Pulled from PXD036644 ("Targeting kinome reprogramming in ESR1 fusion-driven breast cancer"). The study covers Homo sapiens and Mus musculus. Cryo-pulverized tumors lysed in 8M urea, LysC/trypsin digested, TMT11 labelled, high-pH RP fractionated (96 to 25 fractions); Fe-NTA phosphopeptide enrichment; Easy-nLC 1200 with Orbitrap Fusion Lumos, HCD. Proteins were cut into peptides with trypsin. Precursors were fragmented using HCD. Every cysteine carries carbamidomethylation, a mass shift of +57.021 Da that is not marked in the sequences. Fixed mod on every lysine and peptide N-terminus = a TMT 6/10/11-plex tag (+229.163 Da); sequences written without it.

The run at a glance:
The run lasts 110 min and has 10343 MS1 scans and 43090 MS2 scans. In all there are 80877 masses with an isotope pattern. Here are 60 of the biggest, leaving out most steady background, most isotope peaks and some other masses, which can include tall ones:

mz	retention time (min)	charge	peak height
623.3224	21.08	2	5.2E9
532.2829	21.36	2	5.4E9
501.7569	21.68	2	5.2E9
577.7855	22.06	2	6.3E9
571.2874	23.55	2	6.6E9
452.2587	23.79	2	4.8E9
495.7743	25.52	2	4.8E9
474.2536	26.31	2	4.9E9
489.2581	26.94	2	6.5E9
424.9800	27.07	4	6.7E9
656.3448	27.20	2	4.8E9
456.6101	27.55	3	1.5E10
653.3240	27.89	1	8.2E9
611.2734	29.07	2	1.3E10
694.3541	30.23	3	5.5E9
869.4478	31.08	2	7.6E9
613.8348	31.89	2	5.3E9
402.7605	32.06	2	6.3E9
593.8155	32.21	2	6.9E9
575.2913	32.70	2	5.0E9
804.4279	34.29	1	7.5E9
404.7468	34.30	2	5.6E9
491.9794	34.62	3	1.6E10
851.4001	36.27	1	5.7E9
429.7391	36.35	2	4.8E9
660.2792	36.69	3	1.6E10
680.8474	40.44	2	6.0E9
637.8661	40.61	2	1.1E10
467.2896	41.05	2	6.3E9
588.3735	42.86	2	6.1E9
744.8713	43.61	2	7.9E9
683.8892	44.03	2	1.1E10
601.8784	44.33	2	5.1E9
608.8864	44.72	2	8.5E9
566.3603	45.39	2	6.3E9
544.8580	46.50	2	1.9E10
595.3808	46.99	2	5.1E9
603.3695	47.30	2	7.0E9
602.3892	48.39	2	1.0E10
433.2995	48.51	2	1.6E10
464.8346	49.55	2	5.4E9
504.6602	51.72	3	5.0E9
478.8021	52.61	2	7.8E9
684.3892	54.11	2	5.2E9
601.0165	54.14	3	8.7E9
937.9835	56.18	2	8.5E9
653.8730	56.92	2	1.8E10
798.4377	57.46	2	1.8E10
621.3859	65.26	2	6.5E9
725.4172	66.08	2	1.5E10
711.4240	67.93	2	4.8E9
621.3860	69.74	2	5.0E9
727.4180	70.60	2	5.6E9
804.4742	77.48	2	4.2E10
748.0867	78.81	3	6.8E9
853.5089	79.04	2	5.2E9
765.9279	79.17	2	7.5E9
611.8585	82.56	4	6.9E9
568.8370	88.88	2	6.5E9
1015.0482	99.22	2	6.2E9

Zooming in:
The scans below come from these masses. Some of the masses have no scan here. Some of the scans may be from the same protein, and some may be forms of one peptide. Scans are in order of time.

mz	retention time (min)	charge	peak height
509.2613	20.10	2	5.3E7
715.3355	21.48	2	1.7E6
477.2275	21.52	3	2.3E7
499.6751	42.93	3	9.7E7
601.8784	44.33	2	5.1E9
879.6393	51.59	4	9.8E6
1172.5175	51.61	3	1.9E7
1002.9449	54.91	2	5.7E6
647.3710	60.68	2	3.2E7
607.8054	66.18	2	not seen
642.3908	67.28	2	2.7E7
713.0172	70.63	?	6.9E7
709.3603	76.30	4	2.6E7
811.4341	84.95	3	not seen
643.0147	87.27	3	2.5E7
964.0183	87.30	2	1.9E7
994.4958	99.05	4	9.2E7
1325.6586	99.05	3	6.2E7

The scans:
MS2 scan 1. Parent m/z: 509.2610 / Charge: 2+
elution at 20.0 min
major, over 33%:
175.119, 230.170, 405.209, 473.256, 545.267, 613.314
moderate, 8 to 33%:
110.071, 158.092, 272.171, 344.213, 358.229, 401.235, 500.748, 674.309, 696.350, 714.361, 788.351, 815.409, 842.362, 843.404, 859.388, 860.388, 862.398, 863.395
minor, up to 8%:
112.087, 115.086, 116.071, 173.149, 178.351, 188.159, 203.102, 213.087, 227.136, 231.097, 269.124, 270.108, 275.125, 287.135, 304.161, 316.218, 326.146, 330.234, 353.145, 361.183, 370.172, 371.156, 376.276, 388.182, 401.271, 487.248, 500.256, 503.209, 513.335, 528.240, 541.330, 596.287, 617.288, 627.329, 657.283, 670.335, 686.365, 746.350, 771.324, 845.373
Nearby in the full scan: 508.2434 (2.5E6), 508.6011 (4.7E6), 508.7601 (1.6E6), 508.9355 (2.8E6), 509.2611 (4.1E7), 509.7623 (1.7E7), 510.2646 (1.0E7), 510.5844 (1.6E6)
Rank 1: NGPDTER
Estimated probability: 0.99
What each peak is: 175.119 (y1); 304.161 (y2); 405.209 (y3); 617.288 (y5); 674.309 (y6); 344.213 (b1); 401.235 (b2); 613.314 (b4); 714.361 (b5); 843.404 (b6); 158.092 (y1-NH3); 287.135 (y2-NH3); 388.182 (y3-NH3); 503.209 (y4-NH3); 657.283 (y6-NH3); 596.287 (b4-NH3); 696.350 (b5-H2O); 316.218 (a1); 686.365 (a5); 815.409 (a6); 500.256 (parent-H2O²⁺); 500.748 (parent-NH3²⁺); 203.102 (internal TE-CO); 213.087 (internal PD); 231.097 (internal TE); 270.108 (internal GPD); 371.156 (internal GPDT); 112.087 (Imm-R-NH3); 230.170 (tag ion)

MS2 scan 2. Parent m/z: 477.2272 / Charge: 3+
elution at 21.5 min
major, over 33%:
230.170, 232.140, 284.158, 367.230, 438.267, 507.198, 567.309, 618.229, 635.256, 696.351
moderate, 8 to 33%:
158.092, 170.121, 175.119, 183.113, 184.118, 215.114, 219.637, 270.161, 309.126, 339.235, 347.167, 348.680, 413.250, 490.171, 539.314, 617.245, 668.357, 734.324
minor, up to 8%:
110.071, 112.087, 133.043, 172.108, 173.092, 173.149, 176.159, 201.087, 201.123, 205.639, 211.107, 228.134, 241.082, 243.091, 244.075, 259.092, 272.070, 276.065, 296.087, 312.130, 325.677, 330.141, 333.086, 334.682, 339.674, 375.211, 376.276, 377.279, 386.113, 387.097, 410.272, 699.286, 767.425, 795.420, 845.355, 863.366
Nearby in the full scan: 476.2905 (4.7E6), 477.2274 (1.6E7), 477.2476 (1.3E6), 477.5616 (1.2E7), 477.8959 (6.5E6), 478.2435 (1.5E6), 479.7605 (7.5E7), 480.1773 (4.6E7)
Rank 1: HAEEVQCDGR
Estimated probability: 0.99
What each peak is: 175.119 (y1); 232.140 (y2); 347.167 (y3); 507.198 (y4); 635.256 (y5); 734.324 (y6); 863.366 (y7); 367.230 (b1); 184.118 (b1²⁺); 438.267 (b2); 219.637 (b2²⁺); 567.309 (b3); 284.158 (b3²⁺); 696.351 (b4); 348.680 (b4²⁺); 795.420 (b5); 158.092 (y1-NH3); 215.114 (y2-NH3); 330.141 (y3-NH3); 490.171 (y4-NH3); 617.245 (y5-H2O); 618.229 (y5-NH3); 309.126 (y5-H2O²⁺); 845.355 (y7-H2O); 339.674 (b4-H2O²⁺); 339.235 (a1); 410.272 (a2); 539.314 (a3); 668.357 (a4); 767.425 (a5); 173.092 (internal AE-CO); 201.087 (internal AE); 228.134 (internal VQ); 241.082 (internal EE-H2O); 259.092 (internal EE); 276.065 (internal CD); 333.086 (internal CDG); 110.071 (Imm-H); 112.087 (Imm-R-NH3); 133.043 (Imm-C(cam)); 230.170 (tag ion)

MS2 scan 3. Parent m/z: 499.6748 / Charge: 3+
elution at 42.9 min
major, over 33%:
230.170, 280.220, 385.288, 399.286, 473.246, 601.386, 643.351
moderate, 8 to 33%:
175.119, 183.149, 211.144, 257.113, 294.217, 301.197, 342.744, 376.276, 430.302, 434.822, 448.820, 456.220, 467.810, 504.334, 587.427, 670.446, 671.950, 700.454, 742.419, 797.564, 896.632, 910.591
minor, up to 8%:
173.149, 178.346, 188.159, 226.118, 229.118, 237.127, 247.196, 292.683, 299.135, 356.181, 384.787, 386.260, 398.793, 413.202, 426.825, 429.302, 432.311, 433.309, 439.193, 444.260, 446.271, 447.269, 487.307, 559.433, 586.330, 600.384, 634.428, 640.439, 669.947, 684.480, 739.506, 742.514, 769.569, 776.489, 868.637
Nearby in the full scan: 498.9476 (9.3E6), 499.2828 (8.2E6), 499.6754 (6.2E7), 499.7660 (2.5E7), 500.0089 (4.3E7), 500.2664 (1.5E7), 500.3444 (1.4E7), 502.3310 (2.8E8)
Rank 1: KPIVPQK
Estimated probability: 0.99
What each peak is: 376.276 (y1); 504.334 (y2); 601.386 (y3); 301.197 (y3²⁺); 700.454 (y4); 910.591 (y6); 587.427 (b1); 294.217 (b1²⁺); 684.480 (b2); 342.744 (b2²⁺); 797.564 (b3); 399.286 (b3²⁺); 896.632 (b4); 448.820 (b4²⁺); 487.307 (y2-NH3); 292.683 (y3-NH3²⁺); 559.433 (a1); 769.569 (a3); 868.637 (a4); 230.170 (tag ion)

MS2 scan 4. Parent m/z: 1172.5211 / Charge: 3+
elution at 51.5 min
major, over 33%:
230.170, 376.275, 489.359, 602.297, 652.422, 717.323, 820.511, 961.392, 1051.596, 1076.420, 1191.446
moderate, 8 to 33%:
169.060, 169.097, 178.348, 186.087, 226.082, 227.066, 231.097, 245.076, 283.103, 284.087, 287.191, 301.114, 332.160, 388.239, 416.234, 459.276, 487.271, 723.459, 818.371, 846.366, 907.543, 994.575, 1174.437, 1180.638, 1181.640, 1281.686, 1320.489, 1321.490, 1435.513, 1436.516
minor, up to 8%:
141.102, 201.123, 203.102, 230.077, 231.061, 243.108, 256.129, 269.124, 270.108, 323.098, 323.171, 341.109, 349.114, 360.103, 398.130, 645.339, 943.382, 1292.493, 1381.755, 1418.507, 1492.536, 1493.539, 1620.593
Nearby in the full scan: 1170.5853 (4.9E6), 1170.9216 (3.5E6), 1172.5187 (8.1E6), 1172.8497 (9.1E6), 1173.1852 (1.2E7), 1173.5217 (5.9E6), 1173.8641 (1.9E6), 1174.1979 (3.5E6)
Rank 1: GEADDEDDDEDGQDNQGTVTEGSSPAYLK
Estimated probability: 0.99
What each peak is: 376.275 (y1); 489.359 (y2); 652.422 (y3); 723.459 (y4); 820.511 (y5); 907.543 (y6); 994.575 (y7); 1051.596 (y8); 1180.638 (y9); 1281.686 (y10); 287.191 (b1); 416.234 (b2); 487.271 (b3); 602.297 (b4); 717.323 (b5); 846.366 (b6); 961.392 (b7); 1076.420 (b8); 1191.446 (b9); 1320.489 (b10); 1435.513 (b11); 1492.536 (b12); 1620.593 (b13); 943.382 (b7-H2O); 388.239 (a2); 459.276 (a3); 818.371 (a6); 1292.493 (a10); 141.102 (internal PA-CO); 169.097 (internal PA); 186.087 (internal GQ); 201.123 (internal TV); 203.102 (internal TE-CO); 227.066 (internal DE-H2O); 230.077 (internal DN); 231.061 (internal DD); 231.097 (internal TE); 243.108 (internal NQ); 245.076 (internal DE); 256.129 (internal SPA); 301.114 (internal DGQ); 332.160 (internal PAY); 360.103 (internal DDE); 230.170 (tag ion); 1181.640 (y9 iso1); 1321.490 (b10 iso1); 1436.516 (b11 iso1); 1493.539 (b12 iso1)

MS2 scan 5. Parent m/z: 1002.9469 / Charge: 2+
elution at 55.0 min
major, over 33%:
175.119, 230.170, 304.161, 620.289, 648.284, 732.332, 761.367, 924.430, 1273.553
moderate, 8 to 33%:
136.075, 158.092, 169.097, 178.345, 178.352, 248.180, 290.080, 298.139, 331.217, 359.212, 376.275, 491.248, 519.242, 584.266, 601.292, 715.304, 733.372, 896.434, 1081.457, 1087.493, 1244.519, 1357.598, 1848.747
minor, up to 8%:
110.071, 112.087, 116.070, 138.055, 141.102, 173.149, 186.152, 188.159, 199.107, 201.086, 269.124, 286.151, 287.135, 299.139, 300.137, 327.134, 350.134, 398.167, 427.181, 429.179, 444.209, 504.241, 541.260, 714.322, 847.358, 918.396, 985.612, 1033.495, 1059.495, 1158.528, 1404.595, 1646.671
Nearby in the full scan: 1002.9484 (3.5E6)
Rank 1: ECEIYYADMPAEER
Estimated probability: 0.99
What each peak is: 175.119 (y1); 304.161 (y2); 504.241 (y4); 601.292 (y5); 732.332 (y6); 847.358 (y7); 918.396 (y8); 1081.457 (y9); 1244.519 (y10); 1357.598 (y11); 1646.671 (y13); 359.212 (b1); 519.242 (b2); 648.284 (b3); 761.367 (b4); 924.430 (b5); 1087.493 (b6); 1158.528 (b7); 1273.553 (b8); 1404.595 (b9); 158.092 (y1-NH3); 286.151 (y2-H2O); 287.135 (y2-NH3); 584.266 (y5-NH3); 714.322 (y6-H2O); 715.304 (y6-NH3); 331.217 (a1); 491.248 (a2); 620.289 (a3); 733.372 (a4); 896.434 (a5); 1059.495 (a6); 141.102 (internal PA-CO); 169.097 (internal PA); 201.086 (internal AE); 290.080 (internal CE); 298.139 (internal PAE); 299.139 (internal YY-CO); 300.137 (internal MPA); 327.134 (internal YY); 350.134 (internal YAD); 398.167 (internal YYA); 427.181 (internal PAEE); 429.179 (internal MPAE); 112.087 (Imm-R-NH3); 136.075 (Imm-Y); 230.170 (tag ion)

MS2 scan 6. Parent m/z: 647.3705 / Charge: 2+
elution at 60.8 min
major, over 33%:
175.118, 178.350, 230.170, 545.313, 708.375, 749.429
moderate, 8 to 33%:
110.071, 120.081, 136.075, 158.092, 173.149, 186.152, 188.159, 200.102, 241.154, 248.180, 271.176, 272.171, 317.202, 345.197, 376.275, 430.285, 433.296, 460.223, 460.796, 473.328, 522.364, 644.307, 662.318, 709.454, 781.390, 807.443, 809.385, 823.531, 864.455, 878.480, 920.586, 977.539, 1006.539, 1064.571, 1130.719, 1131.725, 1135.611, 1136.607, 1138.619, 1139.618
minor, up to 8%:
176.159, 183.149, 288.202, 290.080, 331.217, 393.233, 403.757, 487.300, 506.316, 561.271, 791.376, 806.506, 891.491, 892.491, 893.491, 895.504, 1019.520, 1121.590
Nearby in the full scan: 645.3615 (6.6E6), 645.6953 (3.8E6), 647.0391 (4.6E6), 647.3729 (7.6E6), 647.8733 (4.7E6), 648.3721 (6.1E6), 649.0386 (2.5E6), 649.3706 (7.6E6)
Rank 1: SLDYVAQLR
Estimated probability: 0.99
What each peak is: 175.118 (y1); 288.202 (y2); 487.300 (y4); 749.429 (y6); 864.455 (y7); 977.539 (y8); 317.202 (b1); 430.285 (b2); 545.313 (b3); 708.375 (b4); 807.443 (b5); 878.480 (b6); 1006.539 (b7); 158.092 (y1-NH3); 271.176 (y2-NH3); 136.075 (Imm-Y); 230.170 (tag ion)

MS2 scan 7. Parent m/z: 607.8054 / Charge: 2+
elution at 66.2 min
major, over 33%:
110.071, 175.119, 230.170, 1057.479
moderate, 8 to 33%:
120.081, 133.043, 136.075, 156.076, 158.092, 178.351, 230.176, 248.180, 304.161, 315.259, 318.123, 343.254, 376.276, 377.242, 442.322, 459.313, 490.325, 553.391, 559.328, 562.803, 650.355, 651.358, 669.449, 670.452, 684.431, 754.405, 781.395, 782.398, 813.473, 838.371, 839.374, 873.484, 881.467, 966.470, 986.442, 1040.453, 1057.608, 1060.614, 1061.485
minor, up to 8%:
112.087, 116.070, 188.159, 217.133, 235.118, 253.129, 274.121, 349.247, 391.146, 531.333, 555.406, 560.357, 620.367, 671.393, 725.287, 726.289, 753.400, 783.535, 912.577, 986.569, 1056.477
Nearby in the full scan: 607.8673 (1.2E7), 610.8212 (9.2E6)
Rank 1: FLCMVCR
Estimated probability: 0.95
What each peak is: 175.119 (y1); 725.287 (y5); 838.371 (y6); 377.242 (b1); 490.325 (b2); 650.355 (b3); 781.395 (b4); 158.092 (y1-NH3); 318.123 (y2-NH3); 349.247 (a1); 753.400 (a4); 112.087 (Imm-R-NH3); 120.081 (Imm-F); 133.043 (Imm-C(cam)); 230.170 (tag ion)

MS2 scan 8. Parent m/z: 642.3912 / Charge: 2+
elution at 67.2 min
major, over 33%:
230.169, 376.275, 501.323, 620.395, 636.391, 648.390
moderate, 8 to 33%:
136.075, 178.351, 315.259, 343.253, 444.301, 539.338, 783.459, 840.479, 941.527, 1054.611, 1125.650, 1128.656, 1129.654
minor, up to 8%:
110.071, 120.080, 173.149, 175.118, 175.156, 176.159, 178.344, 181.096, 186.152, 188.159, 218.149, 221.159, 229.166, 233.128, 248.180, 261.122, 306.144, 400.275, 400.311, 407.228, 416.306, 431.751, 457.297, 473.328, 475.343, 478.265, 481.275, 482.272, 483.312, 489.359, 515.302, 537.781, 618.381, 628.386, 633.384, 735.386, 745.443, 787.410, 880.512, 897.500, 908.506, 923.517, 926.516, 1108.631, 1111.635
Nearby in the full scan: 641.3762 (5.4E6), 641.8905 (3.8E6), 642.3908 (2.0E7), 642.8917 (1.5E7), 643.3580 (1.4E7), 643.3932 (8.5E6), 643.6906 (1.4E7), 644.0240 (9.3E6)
Rank 1: LTGFPYK
Estimated probability: 0.99
What each peak is: 376.275 (y1); 539.338 (y2); 636.391 (y3); 783.459 (y4); 840.479 (y5); 941.527 (y6); 343.253 (b1); 444.301 (b2); 501.323 (b3); 648.390 (b4); 745.443 (b5); 908.506 (b6); 618.381 (y3-H2O); 923.517 (y6-H2O); 483.312 (b3-H2O); 315.259 (a1); 416.306 (a2); 473.328 (a3); 620.395 (a4); 880.512 (a6); 633.384 (parent-H2O²⁺); 233.128 (internal PY-CO); 261.122 (internal PY); 306.144 (internal TGF); 120.080 (Imm-F); 136.075 (Imm-Y); 230.169 (tag ion)

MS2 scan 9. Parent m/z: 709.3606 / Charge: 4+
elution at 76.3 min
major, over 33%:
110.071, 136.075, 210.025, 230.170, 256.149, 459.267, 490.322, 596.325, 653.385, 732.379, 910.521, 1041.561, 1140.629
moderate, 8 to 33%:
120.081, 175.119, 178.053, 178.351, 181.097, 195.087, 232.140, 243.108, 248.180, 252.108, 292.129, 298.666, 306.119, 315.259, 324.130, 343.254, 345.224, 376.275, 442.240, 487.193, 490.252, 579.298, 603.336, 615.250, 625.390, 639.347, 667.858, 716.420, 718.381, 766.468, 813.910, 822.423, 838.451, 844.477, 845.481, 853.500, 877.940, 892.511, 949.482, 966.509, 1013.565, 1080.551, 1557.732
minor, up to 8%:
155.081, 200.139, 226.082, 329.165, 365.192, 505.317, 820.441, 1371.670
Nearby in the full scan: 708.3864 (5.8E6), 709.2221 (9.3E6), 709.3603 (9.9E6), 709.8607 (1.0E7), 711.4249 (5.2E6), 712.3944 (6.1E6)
Rank 1: LFYLSGMVHGEYQNQEIHNLGR
Estimated probability: 0.99
What each peak is: 175.119 (y1); 232.140 (y2); 345.224 (y3); 459.267 (y4); 596.325 (y5); 298.666 (y5²⁺); 838.451 (y7); 966.509 (y8); 1080.551 (y9); 1371.670 (y11); 1557.732 (y13); 343.254 (b1); 490.322 (b2); 653.385 (b3); 766.468 (b4); 853.500 (b5); 910.521 (b6); 1041.561 (b7); 1140.629 (b8); 639.347 (b9²⁺); 667.858 (b10²⁺); 732.379 (b11²⁺); 813.910 (b12²⁺); 877.940 (b13²⁺); 442.240 (y4-NH3); 579.298 (y5-NH3); 820.441 (y7-H2O); 949.482 (y8-NH3); 892.511 (b6-H2O); 315.259 (a1); 625.390 (a3); 1013.565 (a7); 195.087 (internal HG); 243.108 (internal QN); 252.108 (internal HN); 292.129 (internal YQ); 306.119 (internal HGE-H2O); 324.130 (internal HGE); 365.192 (internal IHN); 487.193 (internal HGEY); 110.071 (Imm-H); 120.081 (Imm-F); 136.075 (Imm-Y); 230.170 (tag ion)

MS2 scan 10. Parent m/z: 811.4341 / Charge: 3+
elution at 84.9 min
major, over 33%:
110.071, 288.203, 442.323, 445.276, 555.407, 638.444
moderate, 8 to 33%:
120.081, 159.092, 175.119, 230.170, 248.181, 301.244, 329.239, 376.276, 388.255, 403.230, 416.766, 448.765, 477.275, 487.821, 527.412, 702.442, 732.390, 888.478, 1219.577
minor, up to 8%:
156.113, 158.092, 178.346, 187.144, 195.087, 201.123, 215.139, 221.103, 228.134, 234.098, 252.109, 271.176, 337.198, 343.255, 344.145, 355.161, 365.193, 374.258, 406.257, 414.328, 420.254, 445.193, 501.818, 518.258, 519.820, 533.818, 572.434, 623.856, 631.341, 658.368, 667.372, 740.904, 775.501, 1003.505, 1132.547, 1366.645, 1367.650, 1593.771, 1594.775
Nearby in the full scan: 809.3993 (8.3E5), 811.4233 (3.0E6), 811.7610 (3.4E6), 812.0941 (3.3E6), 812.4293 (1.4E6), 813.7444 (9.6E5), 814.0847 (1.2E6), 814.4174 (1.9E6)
Rank 1: VLIM[+15.9949]HGGLFSEDGVTLDDIR
Estimated probability: 0.90
What each peak is: 175.119 (y1); 288.203 (y2); 403.230 (y3); 518.258 (y4); 631.341 (y5); 732.390 (y6); 888.478 (y8); 1003.505 (y9); 1132.547 (y10); 1219.577 (y11); 1366.645 (y12); 1593.771 (y15); 329.239 (b1); 442.323 (b2); 555.407 (b3); 702.442 (b4); 420.254 (b5²⁺); 448.765 (b6²⁺); 477.275 (b7²⁺); 533.818 (b8²⁺); 158.092 (y1-NH3); 271.176 (y2-NH3); 638.444 (b4-CH4SO); 775.501 (b5-CH4SO); 301.244 (a1); 414.328 (a2); 527.412 (a3); 187.144 (internal TL-CO); 195.087 (internal HG); 201.123 (internal VT); 215.139 (internal TL); 228.134 (internal GGL); 252.109 (internal HGG); 344.145 (internal LDD); 365.193 (internal HGGL); 445.193 (internal TLDD); 110.071 (Imm-H); 120.081 (Imm-F); 230.170 (tag ion); 1367.650 (y12 iso1); 1594.775 (y15 iso1)

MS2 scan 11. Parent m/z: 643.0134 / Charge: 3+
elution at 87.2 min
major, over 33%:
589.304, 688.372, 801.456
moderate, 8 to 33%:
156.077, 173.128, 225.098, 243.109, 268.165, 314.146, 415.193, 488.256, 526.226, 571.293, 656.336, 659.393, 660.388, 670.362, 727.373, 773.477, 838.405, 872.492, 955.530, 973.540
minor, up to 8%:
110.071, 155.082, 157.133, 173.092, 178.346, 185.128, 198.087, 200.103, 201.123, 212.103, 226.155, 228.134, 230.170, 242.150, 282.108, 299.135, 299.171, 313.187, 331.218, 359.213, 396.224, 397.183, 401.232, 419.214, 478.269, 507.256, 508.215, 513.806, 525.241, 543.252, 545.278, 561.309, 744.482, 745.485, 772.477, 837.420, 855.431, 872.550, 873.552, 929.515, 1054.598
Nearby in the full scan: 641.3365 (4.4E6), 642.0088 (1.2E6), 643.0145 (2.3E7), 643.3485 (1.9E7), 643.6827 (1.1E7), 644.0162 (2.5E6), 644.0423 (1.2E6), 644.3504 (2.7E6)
Rank 1: EETVLATVQALQTASH
Estimated probability: 0.99
What each peak is: 156.077 (y1); 243.109 (y2); 314.146 (y3); 415.193 (y4); 543.252 (y5); 656.336 (y6); 727.373 (y7); 855.431 (y8); 359.213 (b1); 488.256 (b2); 589.304 (b3); 688.372 (b4); 801.456 (b5); 872.492 (b6); 973.540 (b7); 225.098 (y2-H2O); 397.183 (y4-H2O); 525.241 (y5-H2O); 526.226 (y5-NH3); 837.420 (y8-H2O); 838.405 (y8-NH3); 419.214 (y8-H2O²⁺); 571.293 (b3-H2O); 670.362 (b4-H2O); 955.530 (b7-H2O); 1054.598 (b8-H2O); 331.218 (a1); 561.309 (a3); 155.082 (internal AT-H2O); 157.133 (internal LA-CO); 173.092 (internal AT); 173.128 (internal TV-CO); 185.128 (internal LA); 200.103 (internal QA); 201.123 (internal TV); 228.134 (internal VQ); 242.150 (internal LQ); 299.171 (internal VQA); 313.187 (internal QAL); 110.071 (Imm-H); 230.170 (tag ion)

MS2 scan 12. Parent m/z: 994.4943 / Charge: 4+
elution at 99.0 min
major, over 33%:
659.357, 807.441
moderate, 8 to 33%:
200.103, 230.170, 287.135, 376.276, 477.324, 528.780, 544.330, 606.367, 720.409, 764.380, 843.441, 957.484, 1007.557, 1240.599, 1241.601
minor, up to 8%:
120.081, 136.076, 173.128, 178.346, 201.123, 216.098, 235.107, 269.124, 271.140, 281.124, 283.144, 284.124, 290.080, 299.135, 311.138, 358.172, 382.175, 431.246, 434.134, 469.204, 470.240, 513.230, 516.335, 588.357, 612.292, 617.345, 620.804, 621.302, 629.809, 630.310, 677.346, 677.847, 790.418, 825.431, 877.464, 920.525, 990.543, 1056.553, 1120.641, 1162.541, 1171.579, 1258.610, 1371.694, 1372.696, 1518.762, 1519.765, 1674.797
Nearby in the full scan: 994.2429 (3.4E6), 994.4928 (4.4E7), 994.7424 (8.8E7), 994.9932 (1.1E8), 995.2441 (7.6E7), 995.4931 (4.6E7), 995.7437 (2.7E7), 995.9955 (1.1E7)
Rank 1: SNLDPSNVDSLFYAAQASQALSGCEISISNETK
Estimated probability: 0.99
What each peak is: 376.276 (y1); 477.324 (y2); 606.367 (y3); 720.409 (y4); 807.441 (y5); 920.525 (y6); 1007.557 (y7); 1120.641 (y8); 431.246 (b2); 544.330 (b3); 659.357 (b4); 843.441 (b6); 957.484 (b7); 1056.553 (b8); 1171.579 (b9); 1258.610 (b10); 1371.694 (b11); 1518.762 (b12); 588.357 (y3-H2O); 790.418 (y5-NH3); 825.431 (b6-H2O); 1240.599 (b10-H2O); 516.335 (a3); 173.128 (internal SL-CO); 200.103 (internal AQ); 201.123 (internal SL); 216.098 (internal SQ); 235.107 (internal YA); 269.124 (internal QAS-H2O); 271.140 (internal AAQ); 281.124 (internal PSN-H2O); 283.144 (internal FY-CO); 287.135 (internal QAS); 290.080 (internal CE); 299.135 (internal PSN); 311.138 (internal FY); 358.172 (internal AQAS); 382.175 (internal FYA); 434.134 (internal SGCE); 513.230 (internal PSNVD); 120.081 (Imm-F); 136.076 (Imm-Y); 230.170 (tag ion); 1241.601 (b10-H2O iso1); 1372.696 (b11 iso1); 1519.765 (b12 iso1)

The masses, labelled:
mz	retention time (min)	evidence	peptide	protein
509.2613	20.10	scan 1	NGPDTER	UBE3A
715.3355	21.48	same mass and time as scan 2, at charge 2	HAEEVQCDGR	CSRP2
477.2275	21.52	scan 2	HAEEVQCDGR	CSRP2
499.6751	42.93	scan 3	KPIVPQK	PBRM1
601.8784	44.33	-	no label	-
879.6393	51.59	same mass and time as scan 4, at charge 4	GEADDEDDDEDGQDNQGTVTEGSSPAYLK	PBRM1
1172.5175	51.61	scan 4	GEADDEDDDEDGQDNQGTVTEGSSPAYLK	PBRM1
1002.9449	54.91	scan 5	ECEIYYADMPAEER	RBBP8
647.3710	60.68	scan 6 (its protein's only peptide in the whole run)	SLDYVAQLR	SETX (rests on one peptide)
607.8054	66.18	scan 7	FLCMVCR	CSRP2
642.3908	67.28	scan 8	LTGFPYK	BMS1
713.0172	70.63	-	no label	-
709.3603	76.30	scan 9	LFYLSGMVHGEYQNQEIHNLGR	BMS1
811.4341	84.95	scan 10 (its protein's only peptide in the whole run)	VLIM[+15.9949]HGGLFSEDGVTLDDIR	PPP5C (rests on one peptide)
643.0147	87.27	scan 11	EETVLATVQALQTASH	RPN2
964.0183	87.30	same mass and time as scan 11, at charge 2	EETVLATVQALQTASH	RPN2
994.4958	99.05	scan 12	SNLDPSNVDSLFYAAQASQALSGCEISISNETK	RPN2
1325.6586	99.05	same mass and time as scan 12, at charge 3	SNLDPSNVDSLFYAAQASQALSGCEISISNETK	RPN2

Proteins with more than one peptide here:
- Scans 2 and 7: 2 peptides of Cysteine and glycine-rich protein 2 (CSRP2, Q16527, Homo sapiens). These scans cover residues 19-28 and 35-41 of its 193 residues.
- Scans 3 and 4: 2 peptides of Protein polybromo-1 (PBRM1, Q86U86, Homo sapiens). These scans cover residues 155-183 and 1293-1299 of its 1689 residues.
- Scans 8 and 9: 2 peptides of Ribosome biogenesis protein BMS1 homolog (BMS1, Q14692, Homo sapiens). These scans cover residues 216-237 and 1029-1035 of its 1282 residues.
- Scans 11 and 12: 2 peptides of Dolichyl-diphosphooligosaccharide--protein glycosyltransferase subunit 2 (RPN2, P04844, Homo sapiens). These scans cover residues 77-109 and 155-170 of its 631 residues.